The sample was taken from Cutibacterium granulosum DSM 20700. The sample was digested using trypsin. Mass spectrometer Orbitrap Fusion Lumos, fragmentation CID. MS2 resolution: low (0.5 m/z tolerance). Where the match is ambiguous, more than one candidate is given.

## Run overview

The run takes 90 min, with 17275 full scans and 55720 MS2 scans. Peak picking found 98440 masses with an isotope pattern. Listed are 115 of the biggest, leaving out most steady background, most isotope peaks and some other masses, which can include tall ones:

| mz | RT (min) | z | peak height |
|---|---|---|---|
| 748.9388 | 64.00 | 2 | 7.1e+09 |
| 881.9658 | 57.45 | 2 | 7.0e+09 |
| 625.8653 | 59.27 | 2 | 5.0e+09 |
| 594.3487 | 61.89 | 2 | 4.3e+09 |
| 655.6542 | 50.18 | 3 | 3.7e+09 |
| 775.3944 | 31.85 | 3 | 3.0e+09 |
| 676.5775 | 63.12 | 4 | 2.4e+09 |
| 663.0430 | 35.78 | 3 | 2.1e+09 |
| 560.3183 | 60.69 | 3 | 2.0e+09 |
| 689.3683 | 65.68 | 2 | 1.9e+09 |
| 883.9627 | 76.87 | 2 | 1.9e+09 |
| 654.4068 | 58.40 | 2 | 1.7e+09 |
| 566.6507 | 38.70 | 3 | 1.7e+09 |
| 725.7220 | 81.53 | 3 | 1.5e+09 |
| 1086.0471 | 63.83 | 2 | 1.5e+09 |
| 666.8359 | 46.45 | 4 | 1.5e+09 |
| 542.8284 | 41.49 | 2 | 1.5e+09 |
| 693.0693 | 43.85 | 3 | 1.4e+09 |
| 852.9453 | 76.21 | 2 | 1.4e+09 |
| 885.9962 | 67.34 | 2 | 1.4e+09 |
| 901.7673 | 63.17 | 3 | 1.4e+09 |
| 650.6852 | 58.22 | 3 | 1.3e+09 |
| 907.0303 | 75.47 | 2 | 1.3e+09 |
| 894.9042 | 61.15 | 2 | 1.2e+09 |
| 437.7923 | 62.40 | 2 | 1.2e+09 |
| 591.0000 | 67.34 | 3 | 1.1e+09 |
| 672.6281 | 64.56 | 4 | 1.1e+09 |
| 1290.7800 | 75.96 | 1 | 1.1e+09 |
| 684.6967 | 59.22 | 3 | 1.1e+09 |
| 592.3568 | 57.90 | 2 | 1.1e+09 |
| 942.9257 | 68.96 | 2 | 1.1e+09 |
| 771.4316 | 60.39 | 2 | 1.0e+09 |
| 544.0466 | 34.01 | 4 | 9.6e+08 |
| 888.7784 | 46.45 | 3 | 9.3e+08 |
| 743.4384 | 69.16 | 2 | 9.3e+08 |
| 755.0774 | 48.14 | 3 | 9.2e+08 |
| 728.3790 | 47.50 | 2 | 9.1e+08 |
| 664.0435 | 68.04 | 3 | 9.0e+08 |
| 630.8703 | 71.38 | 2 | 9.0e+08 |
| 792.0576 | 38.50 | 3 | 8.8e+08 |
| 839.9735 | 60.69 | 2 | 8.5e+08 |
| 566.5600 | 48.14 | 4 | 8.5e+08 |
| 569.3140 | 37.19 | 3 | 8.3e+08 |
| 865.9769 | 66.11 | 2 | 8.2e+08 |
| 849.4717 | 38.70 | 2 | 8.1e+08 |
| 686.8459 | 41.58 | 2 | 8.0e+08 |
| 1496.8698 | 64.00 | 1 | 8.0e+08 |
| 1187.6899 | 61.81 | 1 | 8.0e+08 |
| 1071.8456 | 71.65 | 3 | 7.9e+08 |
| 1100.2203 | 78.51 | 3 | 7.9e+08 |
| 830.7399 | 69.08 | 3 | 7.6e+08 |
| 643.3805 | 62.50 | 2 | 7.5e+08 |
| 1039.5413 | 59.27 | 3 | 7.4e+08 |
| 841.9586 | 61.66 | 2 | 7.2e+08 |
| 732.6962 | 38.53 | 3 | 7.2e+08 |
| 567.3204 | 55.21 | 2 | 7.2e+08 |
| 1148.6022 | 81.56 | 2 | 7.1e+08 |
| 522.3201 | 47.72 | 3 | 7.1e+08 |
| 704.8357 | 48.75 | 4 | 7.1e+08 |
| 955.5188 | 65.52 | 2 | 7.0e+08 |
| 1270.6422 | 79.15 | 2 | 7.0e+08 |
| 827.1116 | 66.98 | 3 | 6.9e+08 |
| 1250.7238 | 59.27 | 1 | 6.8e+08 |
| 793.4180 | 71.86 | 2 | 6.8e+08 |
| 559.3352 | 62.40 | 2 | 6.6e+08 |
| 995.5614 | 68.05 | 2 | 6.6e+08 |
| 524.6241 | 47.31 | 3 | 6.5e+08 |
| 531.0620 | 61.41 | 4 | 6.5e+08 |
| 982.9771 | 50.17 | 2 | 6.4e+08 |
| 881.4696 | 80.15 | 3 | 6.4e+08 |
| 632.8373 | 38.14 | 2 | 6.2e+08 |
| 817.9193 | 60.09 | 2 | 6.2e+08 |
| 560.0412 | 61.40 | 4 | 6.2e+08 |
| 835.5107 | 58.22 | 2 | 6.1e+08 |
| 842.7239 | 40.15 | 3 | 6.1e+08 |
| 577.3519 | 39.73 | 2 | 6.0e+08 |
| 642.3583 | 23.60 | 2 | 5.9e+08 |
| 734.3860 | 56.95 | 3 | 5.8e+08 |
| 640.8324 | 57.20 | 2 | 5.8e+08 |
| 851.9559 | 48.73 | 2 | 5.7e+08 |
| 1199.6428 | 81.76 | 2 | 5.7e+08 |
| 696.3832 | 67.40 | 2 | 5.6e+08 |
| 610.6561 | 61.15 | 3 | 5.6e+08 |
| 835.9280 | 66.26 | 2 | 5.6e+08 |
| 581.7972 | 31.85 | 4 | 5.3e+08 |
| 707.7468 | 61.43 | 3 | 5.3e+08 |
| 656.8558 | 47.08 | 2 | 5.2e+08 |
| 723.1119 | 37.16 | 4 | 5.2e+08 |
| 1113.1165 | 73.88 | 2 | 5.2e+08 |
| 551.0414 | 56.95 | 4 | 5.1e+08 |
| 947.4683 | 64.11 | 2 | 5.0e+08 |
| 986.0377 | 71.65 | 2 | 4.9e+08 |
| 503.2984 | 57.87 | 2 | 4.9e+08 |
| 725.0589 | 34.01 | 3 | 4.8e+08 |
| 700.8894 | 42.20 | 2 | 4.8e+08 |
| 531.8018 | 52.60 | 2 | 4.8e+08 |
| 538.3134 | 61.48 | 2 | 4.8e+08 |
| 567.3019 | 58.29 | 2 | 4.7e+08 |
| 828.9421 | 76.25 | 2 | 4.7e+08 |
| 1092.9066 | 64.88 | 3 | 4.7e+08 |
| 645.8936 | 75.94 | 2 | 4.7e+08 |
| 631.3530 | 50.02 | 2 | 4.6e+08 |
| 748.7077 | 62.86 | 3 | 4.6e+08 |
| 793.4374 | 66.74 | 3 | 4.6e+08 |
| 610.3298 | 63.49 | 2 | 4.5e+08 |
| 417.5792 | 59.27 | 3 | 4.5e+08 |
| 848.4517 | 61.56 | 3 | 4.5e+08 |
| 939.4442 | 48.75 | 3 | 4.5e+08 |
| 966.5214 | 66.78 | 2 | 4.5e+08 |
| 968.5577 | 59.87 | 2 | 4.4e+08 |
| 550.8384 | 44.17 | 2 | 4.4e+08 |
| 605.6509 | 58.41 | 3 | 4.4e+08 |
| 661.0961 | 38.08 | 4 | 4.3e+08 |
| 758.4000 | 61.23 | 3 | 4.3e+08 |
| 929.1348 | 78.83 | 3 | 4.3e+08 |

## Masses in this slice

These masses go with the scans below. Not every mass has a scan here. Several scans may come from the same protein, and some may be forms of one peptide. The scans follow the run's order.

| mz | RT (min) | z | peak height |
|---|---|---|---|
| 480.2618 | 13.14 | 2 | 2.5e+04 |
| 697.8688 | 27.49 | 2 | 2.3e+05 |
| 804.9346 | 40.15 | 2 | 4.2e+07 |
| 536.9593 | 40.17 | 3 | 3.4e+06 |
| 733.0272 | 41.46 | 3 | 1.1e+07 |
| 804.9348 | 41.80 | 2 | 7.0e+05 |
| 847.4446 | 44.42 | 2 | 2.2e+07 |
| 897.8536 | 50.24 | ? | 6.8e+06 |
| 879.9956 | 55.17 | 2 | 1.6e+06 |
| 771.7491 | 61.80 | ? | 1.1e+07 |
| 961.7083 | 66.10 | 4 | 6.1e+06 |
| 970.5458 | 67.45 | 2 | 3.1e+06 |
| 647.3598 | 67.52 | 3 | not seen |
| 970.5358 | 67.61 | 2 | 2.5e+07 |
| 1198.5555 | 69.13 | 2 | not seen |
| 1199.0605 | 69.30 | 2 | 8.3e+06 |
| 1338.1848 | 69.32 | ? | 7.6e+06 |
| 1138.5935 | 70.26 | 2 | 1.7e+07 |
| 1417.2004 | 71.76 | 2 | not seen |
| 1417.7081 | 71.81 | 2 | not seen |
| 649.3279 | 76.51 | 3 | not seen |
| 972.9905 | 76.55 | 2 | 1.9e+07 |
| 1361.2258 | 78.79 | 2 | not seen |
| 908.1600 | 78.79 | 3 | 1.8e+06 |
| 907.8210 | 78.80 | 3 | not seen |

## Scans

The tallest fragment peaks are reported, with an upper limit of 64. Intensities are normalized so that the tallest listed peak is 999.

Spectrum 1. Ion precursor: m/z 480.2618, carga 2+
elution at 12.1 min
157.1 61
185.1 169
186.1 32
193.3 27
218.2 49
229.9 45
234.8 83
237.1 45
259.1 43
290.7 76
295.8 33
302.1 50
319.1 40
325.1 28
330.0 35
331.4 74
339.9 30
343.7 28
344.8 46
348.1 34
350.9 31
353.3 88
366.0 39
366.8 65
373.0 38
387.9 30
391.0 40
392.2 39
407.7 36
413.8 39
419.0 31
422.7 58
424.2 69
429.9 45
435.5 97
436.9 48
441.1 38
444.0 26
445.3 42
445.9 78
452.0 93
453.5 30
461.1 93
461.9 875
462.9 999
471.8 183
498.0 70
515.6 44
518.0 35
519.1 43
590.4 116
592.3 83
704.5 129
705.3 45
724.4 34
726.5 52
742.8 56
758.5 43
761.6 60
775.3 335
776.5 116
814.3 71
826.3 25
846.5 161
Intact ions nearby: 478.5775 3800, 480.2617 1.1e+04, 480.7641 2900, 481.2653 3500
Sequence: IAANAEATAK
Chance of being right: 0.99
Lower-ranked matches: -
From: Uncharacterized protein (L860_07340, A0A9X5LT08)
Peak assignments:
* 775.3 = y8
* 185.1 = b2
* 846.5 = y9
* 704.5 = y7
* 590.4 = y6
* 776.5 = y8 iso1
* 353.3 = b4-NH3
* 157.1 = a2
* 218.2 = y2
* 705.3 = y7 iso1
* 724.4 = b8-H2O

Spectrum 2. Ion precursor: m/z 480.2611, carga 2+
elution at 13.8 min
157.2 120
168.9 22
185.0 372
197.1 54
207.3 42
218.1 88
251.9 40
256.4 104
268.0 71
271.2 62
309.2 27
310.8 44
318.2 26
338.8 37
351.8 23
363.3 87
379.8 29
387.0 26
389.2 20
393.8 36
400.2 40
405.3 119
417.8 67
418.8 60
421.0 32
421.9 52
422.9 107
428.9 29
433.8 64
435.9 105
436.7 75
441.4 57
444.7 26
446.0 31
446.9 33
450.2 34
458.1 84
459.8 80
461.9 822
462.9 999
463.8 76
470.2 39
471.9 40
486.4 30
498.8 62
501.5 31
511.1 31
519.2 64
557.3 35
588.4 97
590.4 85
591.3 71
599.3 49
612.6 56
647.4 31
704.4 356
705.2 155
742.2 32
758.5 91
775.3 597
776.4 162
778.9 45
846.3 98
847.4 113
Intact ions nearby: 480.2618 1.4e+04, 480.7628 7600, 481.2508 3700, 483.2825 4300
Same precursor as scan 1, but 2 min later. Shared peaks include scan 1's b2, y2, y6, y7, y8 and y9.
Sequence: IAANAEATAK
Chance of being right: 0.99
Lower-ranked matches: -
From: Uncharacterized protein (L860_07340, A0A9X5LT08)
Peak assignments:
* 775.3 = y8
* 185.0 = b2
* 704.4 = y7
* 776.4 = y8 iso1
* 705.2 = y7 iso1
* 157.2 = a2
* 256.4 = b3
* 846.3 = y9
* 758.5 = y8-NH3
* 218.1 = y2
* 590.4 = y6
* 519.2 = y5
* 441.4 = b5

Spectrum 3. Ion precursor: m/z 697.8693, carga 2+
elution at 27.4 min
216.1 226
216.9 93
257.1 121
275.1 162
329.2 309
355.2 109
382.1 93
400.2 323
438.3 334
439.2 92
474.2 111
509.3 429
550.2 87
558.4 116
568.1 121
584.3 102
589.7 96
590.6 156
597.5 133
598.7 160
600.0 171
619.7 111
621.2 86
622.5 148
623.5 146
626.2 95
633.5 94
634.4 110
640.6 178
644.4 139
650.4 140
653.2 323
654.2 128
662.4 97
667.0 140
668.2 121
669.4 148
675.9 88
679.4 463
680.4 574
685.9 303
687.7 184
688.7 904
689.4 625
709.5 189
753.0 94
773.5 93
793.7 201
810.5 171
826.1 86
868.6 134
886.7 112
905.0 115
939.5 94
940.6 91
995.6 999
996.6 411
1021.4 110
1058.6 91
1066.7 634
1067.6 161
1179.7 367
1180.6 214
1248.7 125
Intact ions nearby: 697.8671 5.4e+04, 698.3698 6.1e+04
Sequence: SQLAGQTSIAYQK
Chance of being right: 0.99
Lower-ranked matches: -
From: Uncharacterized protein (L860_07340, A0A9X5LT08)
Peak assignments:
* 995.6 = y9
* 688.7 = precursor-H2O²⁺
* 1066.7 = y10
* 509.3 = y4
* 996.6 = y9 iso1
* 1179.7 = y11
* 438.3 = y3
* 400.2 = b4
* 329.2 = b3
* 216.1 = b2
* 1180.6 = y11 iso1
* 709.5 = y6
* 810.5 = y7
* 275.1 = y2
* 1067.6 = y10 iso1
* 590.6 = y11²⁺
* 669.4 = b7-NH3
* 622.5 = y5
* 868.6 = b9-H2O
* 1248.7 = b12
* 257.1 = y2-H2O
* 355.2 = y6²⁺
* 939.5 = b10-H2O
* 773.5 = b8

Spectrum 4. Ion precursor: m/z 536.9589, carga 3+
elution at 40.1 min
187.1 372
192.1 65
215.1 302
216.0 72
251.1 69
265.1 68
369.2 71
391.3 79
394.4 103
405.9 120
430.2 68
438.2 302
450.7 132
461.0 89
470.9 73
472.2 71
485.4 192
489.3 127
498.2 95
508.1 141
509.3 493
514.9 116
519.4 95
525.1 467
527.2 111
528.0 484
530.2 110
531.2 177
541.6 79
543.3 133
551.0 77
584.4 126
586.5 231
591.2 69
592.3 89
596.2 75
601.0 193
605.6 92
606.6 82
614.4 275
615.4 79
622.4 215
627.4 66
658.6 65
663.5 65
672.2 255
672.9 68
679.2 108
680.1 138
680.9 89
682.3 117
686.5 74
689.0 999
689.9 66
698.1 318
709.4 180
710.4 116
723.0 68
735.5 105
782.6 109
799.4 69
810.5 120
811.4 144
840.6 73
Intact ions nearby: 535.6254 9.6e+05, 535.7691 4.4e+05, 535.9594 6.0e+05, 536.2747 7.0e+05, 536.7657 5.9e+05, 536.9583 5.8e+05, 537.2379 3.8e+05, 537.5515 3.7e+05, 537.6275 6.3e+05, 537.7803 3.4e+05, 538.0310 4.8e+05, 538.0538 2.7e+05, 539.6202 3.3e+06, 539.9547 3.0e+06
Relative to scan 3, the neutral mass is about 214.13 Da heavier. Recurring here: scan 3's y3, y4, y5, y6 and y7. Moved by the same mass, divided by the ion's charge: that scan's b2 to 430.2 (b4 here), b3 to 543.3 (b5 here), b4 to 614.4 (b6 here), y11²⁺ to 698.1 (y13²⁺ here).
Sequence: TISQLAGQTSIAYQK
Chance of being right: 0.99
Lower-ranked matches: -
From: Uncharacterized protein (L860_07340, A0A9X5LT08)
Peak assignments:
* 689.0 = y13-H2O²⁺
* 509.3 = y4
* 187.1 = a2
* 698.1 = y13²⁺
* 215.1 = b2
* 438.2 = y3
* 614.4 = b6
* 586.5 = b12²⁺
* 622.4 = y5
* 485.4 = b10-H2O²⁺
* 709.4 = y6
* 531.2 = precursor-H2O³⁺
* 543.3 = b5
* 450.7 = b9²⁺
* 810.5 = y7
* 405.9 = y7²⁺
* 498.2 = y9²⁺
* 391.3 = b8-H2O²⁺
* 615.4 = b6 iso1
* 551.0 = b11²⁺
* 799.4 = b8
* 430.2 = b4
* 723.0 = b14-H2O²⁺

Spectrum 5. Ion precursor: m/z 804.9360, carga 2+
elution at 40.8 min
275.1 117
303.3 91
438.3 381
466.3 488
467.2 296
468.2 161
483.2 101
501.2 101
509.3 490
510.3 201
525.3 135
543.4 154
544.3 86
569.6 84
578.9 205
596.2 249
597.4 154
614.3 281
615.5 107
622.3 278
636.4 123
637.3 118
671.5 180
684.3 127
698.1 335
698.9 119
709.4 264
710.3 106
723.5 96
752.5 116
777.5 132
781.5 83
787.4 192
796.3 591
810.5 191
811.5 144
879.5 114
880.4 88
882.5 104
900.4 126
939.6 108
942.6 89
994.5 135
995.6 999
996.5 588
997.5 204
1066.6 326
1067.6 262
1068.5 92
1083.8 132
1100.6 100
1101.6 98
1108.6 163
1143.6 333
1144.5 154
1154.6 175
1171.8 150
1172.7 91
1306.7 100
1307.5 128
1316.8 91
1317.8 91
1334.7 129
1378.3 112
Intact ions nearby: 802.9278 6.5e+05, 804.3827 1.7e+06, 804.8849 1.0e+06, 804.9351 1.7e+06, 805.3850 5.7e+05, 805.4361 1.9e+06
Same neutral mass as scan 4, in a different charge state. The peaks in common include scan 4's b5, b6, y3, y4, y5, y6, y7 and y13²⁺.
Sequence: TISQLAGQTSIAYQK
Chance of being right: 0.99
Lower-ranked matches: -
From: Uncharacterized protein (L860_07340, A0A9X5LT08)
Peak assignments:
* 995.6 = y9
* 796.3 = precursor-H2O²⁺
* 996.5 = y9 iso1
* 509.3 = y4
* 438.3 = y3
* 698.1 = y13²⁺
* 1143.6 = a12
* 1066.6 = y10
* 614.3 = b6
* 622.3 = y5
* 709.4 = y6
* 1067.6 = y10 iso1
* 510.3 = y4 iso1
* 810.5 = y7
* 671.5 = b7
* 1154.6 = b12-NH3
* 543.4 = b5
* 1171.8 = b12
* 525.3 = b5-H2O
* 1334.7 = b13
* 900.4 = b9
* 275.1 = y2
* 615.5 = b6 iso1
* 710.3 = y6 iso1
* 882.5 = b9-H2O
* 1100.6 = b11
* 1306.7 = a13
* 1317.8 = b13-NH3
* 1316.8 = b13-H2O
* 1172.7 = b12 iso1
* 781.5 = b8-H2O

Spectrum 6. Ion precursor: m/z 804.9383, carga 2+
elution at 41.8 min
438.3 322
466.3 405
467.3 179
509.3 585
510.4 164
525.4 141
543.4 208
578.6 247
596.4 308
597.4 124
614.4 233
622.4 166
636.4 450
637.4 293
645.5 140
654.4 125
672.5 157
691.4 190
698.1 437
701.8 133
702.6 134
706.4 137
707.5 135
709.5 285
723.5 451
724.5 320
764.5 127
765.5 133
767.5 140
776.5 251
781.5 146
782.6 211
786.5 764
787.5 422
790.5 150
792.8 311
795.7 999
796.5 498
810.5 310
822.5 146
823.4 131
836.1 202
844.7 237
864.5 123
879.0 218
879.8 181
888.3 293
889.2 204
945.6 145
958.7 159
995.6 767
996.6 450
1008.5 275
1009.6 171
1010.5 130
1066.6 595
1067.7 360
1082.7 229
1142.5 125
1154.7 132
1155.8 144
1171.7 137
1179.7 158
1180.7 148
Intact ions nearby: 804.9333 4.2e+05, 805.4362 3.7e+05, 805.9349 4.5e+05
Same precursor as scan 5. Shared peaks include that scan's y3, y4, y5, y6, y7, y9, y10 and y13²⁺.
Sequence: TISQLAGQTSIAYQK
Chance of being right: 0.99
Lower-ranked matches: -
From: Uncharacterized protein (L860_07340, A0A9X5LT08)
Peak assignments:
* 795.7 = precursor-H2O²⁺
* 995.6 = y9
* 1066.6 = y10
* 509.3 = y4
* 996.6 = y9 iso1
* 698.1 = y13²⁺
* 1067.7 = y10 iso1
* 438.3 = y3
* 810.5 = y7
* 596.4 = b6-H2O
* 709.5 = y6
* 614.4 = b6
* 1082.7 = b11-H2O
* 543.4 = b5
* 691.4 = y6-H2O
* 622.4 = y5
* 510.4 = y4 iso1
* 1179.7 = y11
* 1180.7 = y11 iso1
* 781.5 = b8-H2O
* 525.4 = b5-H2O
* 1171.7 = b12
* 1154.7 = b12-NH3
* 654.4 = b7-NH3 or y12²⁺

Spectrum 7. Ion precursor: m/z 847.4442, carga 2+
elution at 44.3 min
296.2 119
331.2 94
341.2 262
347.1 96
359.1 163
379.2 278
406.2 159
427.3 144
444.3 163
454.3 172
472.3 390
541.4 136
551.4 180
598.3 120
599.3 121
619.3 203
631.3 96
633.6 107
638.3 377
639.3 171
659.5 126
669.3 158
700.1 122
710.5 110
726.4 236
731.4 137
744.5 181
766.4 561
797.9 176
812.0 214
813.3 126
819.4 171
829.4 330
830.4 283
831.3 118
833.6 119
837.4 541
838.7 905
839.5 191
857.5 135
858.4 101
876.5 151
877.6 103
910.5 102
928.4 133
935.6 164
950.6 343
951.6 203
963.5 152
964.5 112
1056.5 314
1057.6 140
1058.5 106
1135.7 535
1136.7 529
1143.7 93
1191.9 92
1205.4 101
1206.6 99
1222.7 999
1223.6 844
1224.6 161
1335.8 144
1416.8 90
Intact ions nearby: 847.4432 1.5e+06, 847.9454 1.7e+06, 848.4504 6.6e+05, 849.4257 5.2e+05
Sequence: TGSLISGQLAQSTATMK
Chance of being right: 0.99
Lower-ranked matches: -
From: Uncharacterized protein (L860_07340, A0A9X5LT08)
Peak assignments:
* 1222.7 = y12
* 838.7 = precursor-H2O²⁺
* 1223.6 = y12 iso1
* 766.4 = y7
* 837.4 = y8
* 1135.7 = y11
* 472.3 = b5
* 638.3 = y6
* 950.6 = y9
* 1056.5 = b11
* 379.2 = y3
* 341.2 = b4-H2O
* 726.4 = b8-H2O
* 951.6 = y9 iso1
* 744.5 = b8
* 551.4 = y5
* 454.3 = b5-H2O
* 639.3 = y6 iso1
* 819.4 = y8-H2O
* 444.3 = a5
* 359.1 = b4
* 1335.8 = y13
* 1057.6 = b11 iso1
* 541.4 = b6-H2O
* 857.5 = b9
* 928.4 = b10
* 598.3 = b7-H2O
* 910.5 = b10-H2O
* 331.2 = a4
* 1143.7 = b12
* 1416.8 = b15

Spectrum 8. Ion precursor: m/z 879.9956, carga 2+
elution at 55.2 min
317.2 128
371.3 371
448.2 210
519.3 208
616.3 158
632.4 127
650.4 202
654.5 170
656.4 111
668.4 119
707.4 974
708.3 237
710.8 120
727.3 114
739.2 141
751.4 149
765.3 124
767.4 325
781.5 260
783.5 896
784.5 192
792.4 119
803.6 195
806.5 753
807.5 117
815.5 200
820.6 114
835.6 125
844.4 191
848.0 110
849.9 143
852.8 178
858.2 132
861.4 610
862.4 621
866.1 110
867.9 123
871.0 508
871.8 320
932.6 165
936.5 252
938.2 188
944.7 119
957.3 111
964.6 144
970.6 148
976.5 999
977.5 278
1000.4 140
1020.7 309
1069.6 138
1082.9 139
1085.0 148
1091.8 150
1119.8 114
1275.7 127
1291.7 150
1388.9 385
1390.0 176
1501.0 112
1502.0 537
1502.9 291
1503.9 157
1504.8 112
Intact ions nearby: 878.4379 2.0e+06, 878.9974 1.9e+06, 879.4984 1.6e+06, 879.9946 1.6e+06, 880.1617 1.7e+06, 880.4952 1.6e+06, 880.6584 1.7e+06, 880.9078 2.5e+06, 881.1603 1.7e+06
Sequence: RVDLALDTVTAGISATR
Chance of being right: 0.90
Lower-ranked matches: -
From: Uncharacterized protein (L860_07340, A0A9X5LT08)
Peak assignments:
* 976.5 = y10
* 783.5 = b7
* 871.0 = precursor-H2O²⁺
* 1388.9 = y14
* 371.3 = b3
* 977.5 = y10 iso1
* 650.4 = b6-H2O
* 784.5 = b7 iso1
* 1390.0 = y14 iso1
* 1091.8 = y11
* 1275.7 = y13
* 765.3 = b7-H2O
* 668.4 = b6

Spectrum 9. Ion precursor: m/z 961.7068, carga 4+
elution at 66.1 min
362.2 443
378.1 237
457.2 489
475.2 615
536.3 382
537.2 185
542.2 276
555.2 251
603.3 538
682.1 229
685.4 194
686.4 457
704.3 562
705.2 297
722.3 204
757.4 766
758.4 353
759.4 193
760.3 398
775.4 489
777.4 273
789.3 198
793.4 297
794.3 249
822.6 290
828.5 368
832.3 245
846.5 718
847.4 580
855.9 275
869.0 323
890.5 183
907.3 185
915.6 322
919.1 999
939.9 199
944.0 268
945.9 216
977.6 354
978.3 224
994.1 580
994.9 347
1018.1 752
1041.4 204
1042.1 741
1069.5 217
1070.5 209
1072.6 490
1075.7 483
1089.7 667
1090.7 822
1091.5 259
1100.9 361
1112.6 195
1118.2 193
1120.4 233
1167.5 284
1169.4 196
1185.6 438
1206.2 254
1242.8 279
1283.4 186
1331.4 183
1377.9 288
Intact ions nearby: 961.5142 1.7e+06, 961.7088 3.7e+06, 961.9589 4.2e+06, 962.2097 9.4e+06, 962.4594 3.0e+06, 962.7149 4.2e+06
Sequence: EYSLQTAALLPGMHPWVTSQYEHNGSNASGGGVLDR with an M+1 precursor
Chance of being right: 0.90
Lower-ranked matches: -
From: Aminopeptidase (L860_08900, A0A9X5R087)
Peak assignments:
* 1090.7 = b10
* 1042.1 = b19²⁺
* 846.5 = b8-H2O
* 1089.7 = y12
* 994.1 = y28³⁺
* 603.3 = b5-H2O
* 775.4 = b7-H2O
* 1185.6 = b34³⁺ or y13-H2O
* 760.3 = y8
* 977.6 = b9
* 793.4 = b7
* 1377.9 = b24²⁺
* 1091.5 = b10 iso1
* 722.3 = b6

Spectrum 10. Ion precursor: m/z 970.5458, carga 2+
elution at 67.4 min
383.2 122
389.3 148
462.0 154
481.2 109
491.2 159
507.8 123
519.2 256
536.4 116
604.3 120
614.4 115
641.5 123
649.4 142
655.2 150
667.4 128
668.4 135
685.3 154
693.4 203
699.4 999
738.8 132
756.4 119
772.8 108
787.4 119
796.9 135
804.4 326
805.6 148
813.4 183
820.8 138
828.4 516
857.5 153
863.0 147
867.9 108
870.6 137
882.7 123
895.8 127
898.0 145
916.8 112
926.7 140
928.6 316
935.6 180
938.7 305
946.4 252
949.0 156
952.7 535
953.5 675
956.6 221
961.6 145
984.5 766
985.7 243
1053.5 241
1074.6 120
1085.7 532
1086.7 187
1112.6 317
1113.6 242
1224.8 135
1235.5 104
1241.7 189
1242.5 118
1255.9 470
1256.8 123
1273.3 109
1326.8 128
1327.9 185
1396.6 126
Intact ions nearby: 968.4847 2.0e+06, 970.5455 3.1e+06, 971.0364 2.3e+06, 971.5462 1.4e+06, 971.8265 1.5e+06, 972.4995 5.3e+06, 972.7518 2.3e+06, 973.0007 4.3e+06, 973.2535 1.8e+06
Sequence: TVVQWAGLTGVEPLGSVAR
Chance of being right: 0.85
Lower-ranked matches: -
From: Uncharacterized protein (L860_07340, A0A9X5LT08)
Peak assignments:
* 699.4 = y7
* 984.5 = y10
* 1085.7 = y11
* 828.4 = y8
* 1255.9 = y13
* 1112.6 = b11
* 985.7 = y10 iso1
* 1113.6 = b11 iso1
* 956.6 = b9
* 1241.7 = b12
* 1086.7 = y11 iso1
* 685.3 = b6
* 961.6 = precursor-H2O²⁺
* 870.6 = y17²⁺
* 668.4 = b6-NH3
* 667.4 = b6-H2O
* 1326.8 = y14
* 1256.8 = y13 iso1
* 1242.5 = b12 iso1
* 614.4 = b5

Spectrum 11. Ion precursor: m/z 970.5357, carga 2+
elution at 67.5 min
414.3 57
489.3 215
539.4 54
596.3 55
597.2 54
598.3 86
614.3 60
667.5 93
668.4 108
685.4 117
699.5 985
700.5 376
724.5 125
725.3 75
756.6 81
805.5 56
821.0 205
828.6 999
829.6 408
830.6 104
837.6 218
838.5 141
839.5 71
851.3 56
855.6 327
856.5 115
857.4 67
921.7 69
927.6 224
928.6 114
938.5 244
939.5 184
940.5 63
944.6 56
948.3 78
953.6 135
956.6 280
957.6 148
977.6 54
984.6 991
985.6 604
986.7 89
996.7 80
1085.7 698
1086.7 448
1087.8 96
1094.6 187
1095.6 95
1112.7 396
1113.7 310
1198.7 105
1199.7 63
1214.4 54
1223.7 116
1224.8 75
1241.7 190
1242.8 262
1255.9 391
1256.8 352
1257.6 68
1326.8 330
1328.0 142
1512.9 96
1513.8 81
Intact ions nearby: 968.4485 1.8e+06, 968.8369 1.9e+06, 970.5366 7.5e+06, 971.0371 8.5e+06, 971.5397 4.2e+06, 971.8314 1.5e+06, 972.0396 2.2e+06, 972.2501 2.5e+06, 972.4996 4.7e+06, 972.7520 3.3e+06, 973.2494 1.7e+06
The same precursor as scan 10 and at about the same time. Shared peaks include that scan's b11, b12, y7, y8, y10, y11, y13 and y14.
Sequence: TVVQWAGLTGVEPLGSVAR
Chance of being right: 0.99
Lower-ranked matches: -
From: Uncharacterized protein (L860_07340, A0A9X5LT08)
Peak assignments:
* 828.6 = y8
* 984.6 = y10
* 699.5 = y7
* 1085.7 = y11
* 985.6 = y10 iso1
* 1086.7 = y11 iso1
* 829.6 = y8 iso1
* 1112.7 = b11
* 1255.9 = y13
* 700.5 = y7 iso1
* 1256.8 = y13 iso1
* 1326.8 = y14
* 855.6 = b8
* 1113.7 = b11 iso1
* 956.6 = b9
* 938.5 = b9-H2O
* 927.6 = y9
* 837.6 = b8-H2O
* 489.3 = y5
* 821.0 = y16²⁺
* 1241.7 = b12
* 1094.6 = b11-H2O
* 957.6 = b9 iso1
* 1328.0 = y14 iso1
* 724.5 = b7-H2O
* 685.4 = b6
* 1223.7 = b12-H2O
* 856.5 = b8 iso1
* 928.6 = y9 iso1
* 668.4 = b6-NH3
* 1198.7 = y12
* 1512.9 = y15
* 667.5 = b6-H2O
* 1513.8 = y15 iso1
* 1199.7 = y12 iso1
* 614.3 = b5
* 414.3 = y4-H2O
* 596.3 = b5-H2O

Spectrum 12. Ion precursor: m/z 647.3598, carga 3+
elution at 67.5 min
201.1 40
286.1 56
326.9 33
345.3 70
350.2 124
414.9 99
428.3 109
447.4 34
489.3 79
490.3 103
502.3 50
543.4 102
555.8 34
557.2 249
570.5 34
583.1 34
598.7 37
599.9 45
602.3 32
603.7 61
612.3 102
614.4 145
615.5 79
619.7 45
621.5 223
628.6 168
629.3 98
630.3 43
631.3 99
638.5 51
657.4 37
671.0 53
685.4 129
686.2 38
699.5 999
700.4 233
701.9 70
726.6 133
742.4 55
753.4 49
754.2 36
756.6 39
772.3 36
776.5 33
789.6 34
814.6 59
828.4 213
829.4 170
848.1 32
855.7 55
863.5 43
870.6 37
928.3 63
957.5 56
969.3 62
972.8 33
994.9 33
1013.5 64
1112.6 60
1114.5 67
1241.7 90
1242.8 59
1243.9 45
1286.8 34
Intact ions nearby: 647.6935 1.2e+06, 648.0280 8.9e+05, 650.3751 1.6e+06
Same neutral mass as scan 11, at another charge and at about the same time. The peaks in common include scan 11's b5, b6, b11, b12, y5, y7 and y8.
Sequence: TVVQWAGLTGVEPLGSVAR
Chance of being right: 0.99
Lower-ranked matches: -
From: Uncharacterized protein (L860_07340, A0A9X5LT08)
Peak assignments:
* 699.5 = y7
* 557.2 = b11²⁺
* 700.4 = y7 iso1
* 621.5 = b12²⁺
* 828.4 = y8
* 628.6 = y13²⁺
* 614.4 = b5
* 726.6 = b14²⁺
* 685.4 = b6
* 350.2 = y7²⁺
* 428.3 = b4
* 543.4 = y11²⁺
* 612.3 = b12-H2O²⁺
* 414.9 = y8²⁺
* 1241.7 = b12
* 489.3 = y5
* 345.3 = y3
* 1013.5 = b10
* 1112.6 = b11
* 1242.8 = b12 iso1
* 742.4 = b7
* 599.9 = y12²⁺
* 201.1 = b2
* 870.6 = y17²⁺
* 657.4 = a6
* 848.1 = b17²⁺
* 602.3 = y6

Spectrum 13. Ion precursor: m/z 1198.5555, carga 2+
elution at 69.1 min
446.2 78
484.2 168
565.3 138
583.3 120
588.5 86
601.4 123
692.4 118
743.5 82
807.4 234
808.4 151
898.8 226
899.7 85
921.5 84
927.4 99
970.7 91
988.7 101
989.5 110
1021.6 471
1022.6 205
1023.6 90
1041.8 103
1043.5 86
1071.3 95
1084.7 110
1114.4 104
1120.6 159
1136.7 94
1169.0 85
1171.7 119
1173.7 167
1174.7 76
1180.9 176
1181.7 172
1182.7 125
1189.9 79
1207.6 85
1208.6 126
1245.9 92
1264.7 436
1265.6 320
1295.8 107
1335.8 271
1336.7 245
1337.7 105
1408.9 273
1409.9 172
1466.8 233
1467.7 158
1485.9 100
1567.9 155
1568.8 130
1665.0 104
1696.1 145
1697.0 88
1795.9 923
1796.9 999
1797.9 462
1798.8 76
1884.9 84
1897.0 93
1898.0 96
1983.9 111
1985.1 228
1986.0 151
Sequence: EALVSTPMTMAGSVTLDDMDPSK
Chance of being right: 0.99
Lower-ranked matches: -
From: Uncharacterized protein (L860_07340, A0A9X5LT08)
Peak assignments:
* 1796.9 = y17 iso1
* 1795.9 = y17
* 1021.6 = y9
* 1264.7 = y12
* 1265.6 = y12 iso1
* 1335.8 = y13
* 1336.7 = y13 iso1
* 807.4 = y7
* 1466.8 = y14
* 898.8 = y17²⁺
* 1022.6 = y9 iso1
* 1120.6 = y10
* 1467.7 = y14 iso1
* 1567.9 = y15
* 808.4 = y7 iso1
* 1568.8 = y15 iso1
* 601.4 = b6
* 1171.7 = b12-H2O
* 692.4 = y6
* 1983.9 = y19
* 1898.0 = y18 iso1
* 1897.0 = y18
* 1043.5 = b10-H2O
* 1207.6 = y11
* 1189.9 = precursor-H2O²⁺
* 446.2 = y4

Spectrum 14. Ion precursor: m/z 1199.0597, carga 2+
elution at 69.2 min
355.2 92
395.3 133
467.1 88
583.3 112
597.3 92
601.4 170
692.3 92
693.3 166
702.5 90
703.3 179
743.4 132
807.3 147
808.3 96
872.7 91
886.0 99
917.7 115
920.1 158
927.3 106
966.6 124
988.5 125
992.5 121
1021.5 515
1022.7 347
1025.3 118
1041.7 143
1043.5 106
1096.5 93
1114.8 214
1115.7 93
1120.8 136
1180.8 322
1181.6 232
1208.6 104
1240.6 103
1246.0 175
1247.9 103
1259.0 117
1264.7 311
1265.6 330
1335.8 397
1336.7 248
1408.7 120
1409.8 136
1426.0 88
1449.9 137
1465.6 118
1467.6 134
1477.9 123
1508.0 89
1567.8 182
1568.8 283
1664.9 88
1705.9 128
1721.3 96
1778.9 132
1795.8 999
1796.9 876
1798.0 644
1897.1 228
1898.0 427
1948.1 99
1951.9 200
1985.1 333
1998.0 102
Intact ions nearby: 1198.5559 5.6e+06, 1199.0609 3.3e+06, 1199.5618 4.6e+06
Sequence: EALVSTPMTMAGSVTLDDMDPSK with an M+1 precursor
Chance of being right: 0.99
Lower-ranked matches: -
From: Uncharacterized protein (L860_07340, A0A9X5LT08)
Peak assignments:
* 1795.8 = y17
* 1796.9 = y17 iso1
* 1021.5 = y9
* 1335.8 = y13
* 1022.7 = y9 iso1
* 1264.7 = y12
* 1336.7 = y13 iso1
* 1897.1 = y18
* 1567.8 = y15
* 601.4 = b6
* 807.3 = y7
* 1120.8 = y10
* 395.3 = b4-H2O
* 1778.9 = y17-NH3
* 992.5 = y19²⁺
* 583.3 = b6-H2O
* 1043.5 = b10-H2O
* 808.3 = y7 iso1
* 692.3 = y6

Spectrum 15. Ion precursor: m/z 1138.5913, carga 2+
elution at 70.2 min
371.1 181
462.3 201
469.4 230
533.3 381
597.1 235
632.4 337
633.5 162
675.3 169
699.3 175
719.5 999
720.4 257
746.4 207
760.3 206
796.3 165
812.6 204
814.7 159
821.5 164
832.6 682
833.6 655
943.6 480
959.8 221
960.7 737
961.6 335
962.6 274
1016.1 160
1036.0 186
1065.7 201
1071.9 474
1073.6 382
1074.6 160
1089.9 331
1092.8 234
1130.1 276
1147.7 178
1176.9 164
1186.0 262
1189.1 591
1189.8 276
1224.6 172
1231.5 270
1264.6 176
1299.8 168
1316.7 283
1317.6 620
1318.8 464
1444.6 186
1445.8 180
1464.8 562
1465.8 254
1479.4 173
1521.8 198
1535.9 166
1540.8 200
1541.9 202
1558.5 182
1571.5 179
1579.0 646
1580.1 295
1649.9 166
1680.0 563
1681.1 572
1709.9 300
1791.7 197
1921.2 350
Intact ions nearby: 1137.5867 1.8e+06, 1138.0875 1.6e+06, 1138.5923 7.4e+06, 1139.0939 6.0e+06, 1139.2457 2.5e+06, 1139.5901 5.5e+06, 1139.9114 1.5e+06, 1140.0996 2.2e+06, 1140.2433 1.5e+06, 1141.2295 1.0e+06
Sequence: VQQLQTNFEDLQLSVADLSK
Chance of being right: 0.99
Lower-ranked matches: -
From: Uncharacterized protein (L860_07340, A0A9X5LT08)
Peak assignments:
* 719.5 = y7
* 960.7 = y9
* 832.6 = y8
* 1579.0 = y14
* 1317.6 = y12
* 1189.1 = y11
* 1681.1 = y15 iso1
* 1680.0 = y15
* 1464.8 = y13
* 1318.8 = y12 iso1
* 1073.6 = y10
* 533.3 = y5
* 1921.2 = y17
* 632.4 = y6
* 961.6 = y9 iso1
* 1580.1 = y14 iso1
* 1316.7 = b11
* 720.4 = y7 iso1
* 1465.8 = y13 iso1
* 469.4 = b4
* 959.8 = b8
* 812.6 = b7
* 1541.9 = b13-NH3 iso1
* 462.3 = y4
* 1540.8 = b13-NH3
* 1444.6 = b12
* 1445.8 = b12 iso1
* 1299.8 = b11-NH3 or y12-H2O
* 633.5 = y6 iso1
* 1016.1 = y18-H2O²⁺
* 1074.6 = y10 iso1
* 814.7 = y8-H2O

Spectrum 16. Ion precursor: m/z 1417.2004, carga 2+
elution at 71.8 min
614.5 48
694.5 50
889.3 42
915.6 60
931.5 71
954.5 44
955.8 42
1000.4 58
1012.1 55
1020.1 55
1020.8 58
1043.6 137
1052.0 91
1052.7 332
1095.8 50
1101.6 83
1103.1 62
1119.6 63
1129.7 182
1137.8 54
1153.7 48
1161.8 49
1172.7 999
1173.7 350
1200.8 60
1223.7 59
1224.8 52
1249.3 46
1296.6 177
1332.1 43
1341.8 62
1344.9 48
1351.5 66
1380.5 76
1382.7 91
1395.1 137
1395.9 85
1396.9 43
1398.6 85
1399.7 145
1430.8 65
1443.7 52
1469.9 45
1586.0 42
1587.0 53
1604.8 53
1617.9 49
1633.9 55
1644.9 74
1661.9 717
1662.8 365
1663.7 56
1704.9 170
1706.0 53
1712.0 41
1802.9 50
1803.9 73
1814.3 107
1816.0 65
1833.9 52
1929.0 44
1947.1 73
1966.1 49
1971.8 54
Sequence: TVQSSIDRLEAWC(+57.02)DAFNEQVPVLR
Chance of being right: 0.90
Lower-ranked matches: -
From: Corrinoid adenosyltransferase (H641_01928, U1GMJ7)
Peak assignments:
* 1172.7 = y10
* 1661.9 = b14
* 1662.8 = b14 iso1
* 1173.7 = y10 iso1
* 1129.7 = b10
* 1704.9 = y14
* 1052.0 = y17²⁺
* 1101.6 = y9 or a10
* 1644.9 = b14-NH3
* 1947.1 = y16
* 1816.0 = y15-H2O
* 1430.8 = y12-NH3
* 1633.9 = y13
* 1706.0 = y14 iso1
* 1833.9 = y15
* 694.5 = y6-NH3
* 954.5 = y8
* 1929.0 = y16-H2O

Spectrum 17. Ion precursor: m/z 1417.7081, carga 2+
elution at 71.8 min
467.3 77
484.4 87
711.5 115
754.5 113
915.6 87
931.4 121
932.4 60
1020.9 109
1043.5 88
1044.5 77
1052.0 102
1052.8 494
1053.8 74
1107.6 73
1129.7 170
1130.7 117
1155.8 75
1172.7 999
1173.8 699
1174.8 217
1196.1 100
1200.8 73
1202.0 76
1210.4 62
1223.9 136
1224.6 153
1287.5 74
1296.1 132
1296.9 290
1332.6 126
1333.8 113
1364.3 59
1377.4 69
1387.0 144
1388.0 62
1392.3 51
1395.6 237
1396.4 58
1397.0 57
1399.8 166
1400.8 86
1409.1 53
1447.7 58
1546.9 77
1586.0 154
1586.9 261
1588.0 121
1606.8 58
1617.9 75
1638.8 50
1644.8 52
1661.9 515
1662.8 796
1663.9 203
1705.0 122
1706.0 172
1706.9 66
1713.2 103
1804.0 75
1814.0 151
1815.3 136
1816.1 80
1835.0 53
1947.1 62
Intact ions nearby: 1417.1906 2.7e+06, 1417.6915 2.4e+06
Sequence: TVQSSIDRLEAWC(+57.02)DAFNEQVPVLR with an M+1 precursor
Chance of being right: 0.90
Lower-ranked matches: -
From: Corrinoid adenosyltransferase (H641_01928, U1GMJ7)
Peak assignments:
* 1172.7 = y10
* 1173.8 = y10 iso1
* 1661.9 = b14
* 1129.7 = b10
* 1705.0 = y14
* 1130.7 = b10 iso1
* 711.5 = y6
* 1052.0 = y17²⁺
* 484.4 = y4
* 1546.9 = b13
* 1155.8 = y10-NH3
* 1200.8 = b11
* 1947.1 = y16
* 1447.7 = y12
* 1644.8 = b14-NH3

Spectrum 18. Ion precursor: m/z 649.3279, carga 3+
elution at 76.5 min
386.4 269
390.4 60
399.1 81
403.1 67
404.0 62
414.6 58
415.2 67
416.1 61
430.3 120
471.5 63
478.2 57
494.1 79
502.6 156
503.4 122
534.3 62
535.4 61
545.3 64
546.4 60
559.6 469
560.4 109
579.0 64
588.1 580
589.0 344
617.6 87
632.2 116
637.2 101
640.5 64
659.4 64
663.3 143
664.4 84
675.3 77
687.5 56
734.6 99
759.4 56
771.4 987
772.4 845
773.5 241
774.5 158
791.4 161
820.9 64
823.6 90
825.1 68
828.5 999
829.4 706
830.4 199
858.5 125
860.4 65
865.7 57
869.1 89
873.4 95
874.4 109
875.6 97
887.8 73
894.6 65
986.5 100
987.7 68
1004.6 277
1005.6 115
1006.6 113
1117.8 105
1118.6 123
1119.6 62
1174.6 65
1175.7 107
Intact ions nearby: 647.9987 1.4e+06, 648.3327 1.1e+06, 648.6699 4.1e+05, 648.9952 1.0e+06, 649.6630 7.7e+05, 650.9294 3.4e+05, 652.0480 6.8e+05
Sequence: MVVTDLITMLGPEDPDAK with an M+1 precursor
Chance of being right: 0.99
Lower-ranked matches: -
From: Uncharacterized protein (L860_07340, A0A9X5LT08)
Peak assignments:
* 828.5 = y8
* 771.4 = y7
* 588.1 = b11²⁺
* 559.6 = b10²⁺
* 1004.6 = b9
* 386.4 = y7²⁺
* 430.3 = y4
* 1005.6 = b9 iso1
* 1117.8 = b10
* 986.5 = b9-H2O
* 873.4 = b8
* 987.7 = b9-H2O iso1
* 1174.6 = b11
* 659.4 = b6
* 545.3 = y5
* 471.5 = y9²⁺

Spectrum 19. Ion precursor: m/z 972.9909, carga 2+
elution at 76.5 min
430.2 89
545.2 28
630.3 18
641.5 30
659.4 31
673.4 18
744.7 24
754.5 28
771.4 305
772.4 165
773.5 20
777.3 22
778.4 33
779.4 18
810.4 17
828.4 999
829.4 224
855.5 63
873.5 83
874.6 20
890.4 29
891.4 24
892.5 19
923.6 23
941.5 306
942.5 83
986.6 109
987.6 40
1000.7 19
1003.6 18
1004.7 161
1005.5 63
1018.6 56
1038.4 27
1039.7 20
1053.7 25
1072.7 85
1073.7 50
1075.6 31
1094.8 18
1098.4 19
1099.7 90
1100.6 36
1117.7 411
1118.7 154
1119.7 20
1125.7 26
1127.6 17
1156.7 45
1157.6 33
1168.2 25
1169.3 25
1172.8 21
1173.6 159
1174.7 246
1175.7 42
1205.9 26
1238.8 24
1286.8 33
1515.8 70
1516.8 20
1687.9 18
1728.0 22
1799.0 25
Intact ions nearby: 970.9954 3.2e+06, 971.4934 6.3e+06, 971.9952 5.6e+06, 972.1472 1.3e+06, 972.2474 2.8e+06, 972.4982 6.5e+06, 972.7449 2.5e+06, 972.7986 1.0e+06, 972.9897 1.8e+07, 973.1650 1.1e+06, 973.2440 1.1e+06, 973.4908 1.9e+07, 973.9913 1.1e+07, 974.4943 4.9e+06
Sequence: MVVTDLITMLGPEDPDAK
Chance of being right: 0.99
Lower-ranked matches: -
From: Uncharacterized protein (L860_07340, A0A9X5LT08)
Peak assignments:
* 828.4 = y8
* 1117.7 = b10
* 941.5 = y9
* 771.4 = y7
* 1174.7 = b11
* 829.4 = y8 iso1
* 1004.7 = b9
* 1173.6 = y11
* 1118.7 = b10 iso1
* 986.6 = b9-H2O
* 1099.7 = b10-H2O
* 430.2 = y4
* 1072.7 = y10
* 873.5 = b8
* 942.5 = y9 iso1
* 1515.8 = b14
* 855.5 = b8-H2O
* 1005.5 = b9 iso1
* 1073.7 = y10 iso1
* 1175.7 = b11 iso1
* 987.6 = b9-H2O iso1
* 1100.6 = b10-H2O iso1
* 1286.8 = y12
* 659.4 = b6
* 641.5 = b6-H2O
* 754.5 = b7-H2O
* 545.2 = y5
* 1799.0 = b17
* 923.6 = y9-H2O
* 1728.0 = b16
* 1516.8 = b14 iso1
* 874.6 = b8 iso1
* 810.4 = y8-H2O

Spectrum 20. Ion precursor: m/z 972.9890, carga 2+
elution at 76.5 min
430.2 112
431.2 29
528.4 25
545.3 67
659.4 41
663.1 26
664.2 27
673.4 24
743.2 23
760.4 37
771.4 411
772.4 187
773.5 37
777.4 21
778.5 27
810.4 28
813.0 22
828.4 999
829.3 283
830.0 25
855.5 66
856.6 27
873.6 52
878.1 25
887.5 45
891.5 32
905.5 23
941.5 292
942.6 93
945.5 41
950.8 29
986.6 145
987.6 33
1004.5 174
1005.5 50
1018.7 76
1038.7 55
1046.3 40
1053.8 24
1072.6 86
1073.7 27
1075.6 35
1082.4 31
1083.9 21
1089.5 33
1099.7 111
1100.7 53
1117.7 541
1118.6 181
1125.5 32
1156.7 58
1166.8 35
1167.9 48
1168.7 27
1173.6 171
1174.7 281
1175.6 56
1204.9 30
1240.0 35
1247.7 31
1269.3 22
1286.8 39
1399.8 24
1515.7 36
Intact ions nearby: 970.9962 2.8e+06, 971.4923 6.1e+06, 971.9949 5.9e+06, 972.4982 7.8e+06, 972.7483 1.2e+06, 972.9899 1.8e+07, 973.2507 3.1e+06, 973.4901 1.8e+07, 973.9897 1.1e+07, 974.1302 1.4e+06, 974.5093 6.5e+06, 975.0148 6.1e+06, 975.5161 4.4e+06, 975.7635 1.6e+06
The same precursor as scan 19 and at about the same time. The peaks in common include scan 19's y4, y5, y7, y8, y9, y10, y11 and y12.
Sequence: MVVTDLITMLGPEDPDAK
Chance of being right: 0.99
Lower-ranked matches: -
From: Uncharacterized protein (L860_07340, A0A9X5LT08)
Peak assignments:
* 828.4 = y8
* 1117.7 = b10
* 771.4 = y7
* 941.5 = y9
* 829.3 = y8 iso1
* 1174.7 = b11
* 772.4 = b7
* 1118.6 = b10 iso1
* 1004.5 = b9
* 1173.6 = y11
* 986.6 = b9-H2O
* 430.2 = y4
* 1099.7 = b10-H2O
* 942.6 = y9 iso1
* 1072.6 = y10
* 545.3 = y5
* 855.5 = b8-H2O
* 1175.6 = b11 iso1
* 1100.7 = b10-H2O iso1
* 873.6 = b8
* 1005.5 = b9 iso1
* 659.4 = b6
* 1286.8 = y12
* 773.5 = b7 iso1
* 1515.7 = b14
* 987.6 = b9-H2O iso1
* 431.2 = b4
* 810.4 = y8-H2O
* 856.6 = b8-H2O iso1
* 1073.7 = y10 iso1
* 1399.8 = y13

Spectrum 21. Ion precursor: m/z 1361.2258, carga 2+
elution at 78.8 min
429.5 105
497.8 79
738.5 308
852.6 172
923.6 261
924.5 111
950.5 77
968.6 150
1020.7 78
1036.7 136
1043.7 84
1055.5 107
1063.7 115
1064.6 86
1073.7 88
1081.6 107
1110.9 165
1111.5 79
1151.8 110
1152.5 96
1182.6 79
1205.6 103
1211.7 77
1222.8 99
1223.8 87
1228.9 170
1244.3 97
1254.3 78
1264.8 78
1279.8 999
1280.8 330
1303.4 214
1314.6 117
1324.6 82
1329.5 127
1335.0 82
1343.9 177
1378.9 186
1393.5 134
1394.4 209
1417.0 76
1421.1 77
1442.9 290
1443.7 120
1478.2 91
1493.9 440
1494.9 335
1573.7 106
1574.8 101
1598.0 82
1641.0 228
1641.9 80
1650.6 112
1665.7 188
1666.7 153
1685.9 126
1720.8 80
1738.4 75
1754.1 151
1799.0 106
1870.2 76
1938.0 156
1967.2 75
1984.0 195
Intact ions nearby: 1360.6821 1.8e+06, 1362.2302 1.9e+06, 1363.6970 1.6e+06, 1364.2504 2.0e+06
Sequence: EALAIVQNELFDVGADIANPLVANPK
Chance of being right: 0.99
Lower-ranked matches: -
From: Corrinoid adenosyltransferase (H641_01928, U1GMJ7)
Peak assignments:
* 1279.8 = y13
* 1493.9 = y15
* 1494.9 = y15 iso1
* 1280.8 = y13 iso1
* 738.5 = y7
* 1442.9 = b13
* 923.6 = y9
* 1641.0 = y16
* 1984.0 = b19
* 1378.9 = y14
* 1343.9 = b12
* 852.6 = y8
* 1228.9 = b11
* 1754.1 = y17
* 968.6 = b9
* 1036.7 = y10
* 1685.9 = b16
* 1443.7 = b13 iso1
* 1063.7 = b10-H2O
* 924.5 = y9 iso1
* 1151.8 = y11
* 1081.6 = b10
* 1799.0 = b17
* 429.5 = y4
* 1222.8 = y12
* 1223.8 = y12 iso1
* 1641.9 = y16 iso1
* 1211.7 = b11-NH3
* 950.5 = b9-H2O
* 1870.2 = b18
* 1967.2 = b19-NH3

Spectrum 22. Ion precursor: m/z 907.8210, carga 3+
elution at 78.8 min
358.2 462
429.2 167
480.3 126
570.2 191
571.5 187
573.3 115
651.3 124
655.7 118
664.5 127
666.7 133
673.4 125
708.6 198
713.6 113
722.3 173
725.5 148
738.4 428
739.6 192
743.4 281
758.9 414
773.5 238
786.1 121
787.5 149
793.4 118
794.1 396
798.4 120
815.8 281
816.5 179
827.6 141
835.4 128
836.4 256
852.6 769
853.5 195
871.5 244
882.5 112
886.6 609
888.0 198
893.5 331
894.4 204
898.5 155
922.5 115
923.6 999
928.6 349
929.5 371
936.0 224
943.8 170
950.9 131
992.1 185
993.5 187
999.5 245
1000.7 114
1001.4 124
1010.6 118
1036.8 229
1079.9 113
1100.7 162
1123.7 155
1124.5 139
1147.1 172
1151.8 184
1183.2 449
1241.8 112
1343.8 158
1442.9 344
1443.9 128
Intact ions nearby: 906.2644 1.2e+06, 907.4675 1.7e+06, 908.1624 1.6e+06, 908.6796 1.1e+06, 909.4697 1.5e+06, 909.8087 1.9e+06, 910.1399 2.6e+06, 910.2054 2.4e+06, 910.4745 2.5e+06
Same neutral mass as scan 21, at another charge and at about the same time. Recurring here: that scan's b12, b13, y4, y7, y8, y9, y10 and y11.
Sequence: EALAIVQNELFDVGADIANPLVANPK
Chance of being right: 0.90
Lower-ranked matches: -
From: Corrinoid adenosyltransferase (H641_01928, U1GMJ7)
Peak assignments:
* 923.6 = y9
* 852.6 = y8
* 358.2 = y3
* 738.4 = y7
* 1442.9 = b13
* 999.5 = y19²⁺
* 1036.8 = y10
* 936.0 = b18²⁺
* 853.5 = y8 iso1
* 739.6 = y7 iso1
* 1151.8 = y11
* 722.3 = b13²⁺
* 1147.1 = b22²⁺
* 429.2 = y4
* 1343.8 = b12
* 725.5 = b7
* 1443.9 = b13 iso1
* 480.3 = b5-H2O
* 786.1 = b15²⁺

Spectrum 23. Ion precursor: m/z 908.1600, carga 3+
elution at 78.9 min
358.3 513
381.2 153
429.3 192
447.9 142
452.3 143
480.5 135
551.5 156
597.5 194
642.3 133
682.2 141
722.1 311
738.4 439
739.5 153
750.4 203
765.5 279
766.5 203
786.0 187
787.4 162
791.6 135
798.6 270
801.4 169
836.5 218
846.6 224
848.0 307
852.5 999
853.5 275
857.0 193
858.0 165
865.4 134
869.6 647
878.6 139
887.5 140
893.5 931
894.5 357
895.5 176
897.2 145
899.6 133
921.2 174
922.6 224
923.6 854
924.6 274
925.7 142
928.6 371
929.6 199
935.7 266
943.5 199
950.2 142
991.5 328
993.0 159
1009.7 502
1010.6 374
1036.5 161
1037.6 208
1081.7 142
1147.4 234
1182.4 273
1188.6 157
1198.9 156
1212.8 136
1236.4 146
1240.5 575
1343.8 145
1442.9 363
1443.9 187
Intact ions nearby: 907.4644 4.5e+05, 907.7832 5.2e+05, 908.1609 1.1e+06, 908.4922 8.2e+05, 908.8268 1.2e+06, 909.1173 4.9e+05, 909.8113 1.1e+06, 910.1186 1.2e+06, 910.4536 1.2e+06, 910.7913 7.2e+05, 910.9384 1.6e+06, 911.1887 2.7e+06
Sequence: EALAIVQNELFDVGADIANPLVANPK with an M+1 precursor
Chance of being right: 0.85
Lower-ranked matches: -
From: Corrinoid adenosyltransferase (H641_01928, U1GMJ7)
Peak assignments:
* 852.5 = y8
* 923.6 = y9
* 358.3 = y3
* 738.4 = y7
* 1442.9 = b13
* 722.1 = b13²⁺
* 853.5 = y8 iso1
* 924.6 = y9 iso1
* 935.7 = b18²⁺
* 1147.4 = b22²⁺
* 750.4 = b14²⁺
* 597.5 = b6
* 429.3 = y4
* 1443.9 = b13 iso1
* 786.0 = b15²⁺
* 1036.5 = y10
* 739.5 = y7 iso1
* 1343.8 = b12
* 1081.7 = b10

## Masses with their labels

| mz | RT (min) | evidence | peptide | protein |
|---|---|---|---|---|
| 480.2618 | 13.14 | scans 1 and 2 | IAANAEATAK | Uncharacterized protein (A0A9X5LT08) |
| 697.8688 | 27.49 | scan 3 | SQLAGQTSIAYQK | Uncharacterized protein (A0A9X5LT08) |
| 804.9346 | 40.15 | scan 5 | TISQLAGQTSIAYQK | Uncharacterized protein (A0A9X5LT08) |
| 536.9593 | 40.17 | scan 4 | TISQLAGQTSIAYQK | Uncharacterized protein (A0A9X5LT08) |
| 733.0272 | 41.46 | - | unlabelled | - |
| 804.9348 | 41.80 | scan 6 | TISQLAGQTSIAYQK | Uncharacterized protein (A0A9X5LT08) |
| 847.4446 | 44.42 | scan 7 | TGSLISGQLAQSTATMK | Uncharacterized protein (A0A9X5LT08) |
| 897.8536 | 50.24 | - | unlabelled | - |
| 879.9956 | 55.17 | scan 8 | RVDLALDTVTAGISATR | Uncharacterized protein (A0A9X5LT08) |
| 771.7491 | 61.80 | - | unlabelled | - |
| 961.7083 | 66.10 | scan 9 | EYSLQTAALLPGMHPWVTSQYEHNGSNASGGGVLDR with an M+1 precursor | Aminopeptidase (A0A9X5R087) |
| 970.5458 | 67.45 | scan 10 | TVVQWAGLTGVEPLGSVAR | Uncharacterized protein (A0A9X5LT08) |
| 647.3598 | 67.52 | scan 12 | TVVQWAGLTGVEPLGSVAR | Uncharacterized protein (A0A9X5LT08) |
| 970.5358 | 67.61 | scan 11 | TVVQWAGLTGVEPLGSVAR | Uncharacterized protein (A0A9X5LT08) |
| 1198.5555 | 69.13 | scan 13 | EALVSTPMTMAGSVTLDDMDPSK | Uncharacterized protein (A0A9X5LT08) |
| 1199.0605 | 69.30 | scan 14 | EALVSTPMTMAGSVTLDDMDPSK with an M+1 precursor | Uncharacterized protein (A0A9X5LT08) |
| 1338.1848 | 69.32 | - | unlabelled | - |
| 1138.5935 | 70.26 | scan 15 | VQQLQTNFEDLQLSVADLSK | Uncharacterized protein (A0A9X5LT08) |
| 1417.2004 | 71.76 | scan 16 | TVQSSIDRLEAWC(+57.02)DAFNEQVPVLR | Corrinoid adenosyltransferase (U1GMJ7) |
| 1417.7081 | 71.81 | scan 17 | TVQSSIDRLEAWC(+57.02)DAFNEQVPVLR with an M+1 precursor | Corrinoid adenosyltransferase (U1GMJ7) |
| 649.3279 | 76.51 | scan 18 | MVVTDLITMLGPEDPDAK with an M+1 precursor | Uncharacterized protein (A0A9X5LT08) |
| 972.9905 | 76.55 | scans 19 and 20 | MVVTDLITMLGPEDPDAK | Uncharacterized protein (A0A9X5LT08) |
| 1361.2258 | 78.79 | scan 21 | EALAIVQNELFDVGADIANPLVANPK | Corrinoid adenosyltransferase (U1GMJ7) |
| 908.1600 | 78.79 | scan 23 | EALAIVQNELFDVGADIANPLVANPK with an M+1 precursor | Corrinoid adenosyltransferase (U1GMJ7) |
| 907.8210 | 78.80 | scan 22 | EALAIVQNELFDVGADIANPLVANPK | Corrinoid adenosyltransferase (U1GMJ7) |

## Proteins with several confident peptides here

- Scans 1, 2, 3, 4, 5, 6, 7, 8, 10, 11, 12, 13, 14, 15, 18, 19 and 20: 9 peptides of Uncharacterized protein (L860_07340, A0A9X5LT08). These scans cover residues 43-65, 92-110, 197-238, 316-333, 383-402 and 414-430 of its 859 residues.
- Scans 16, 17, 21, 22 and 23: 2 peptides of Corrinoid adenosyltransferase (H641_01928, U1GMJ7). These scans cover residues 63-88 and 94-117 of its 231 residues.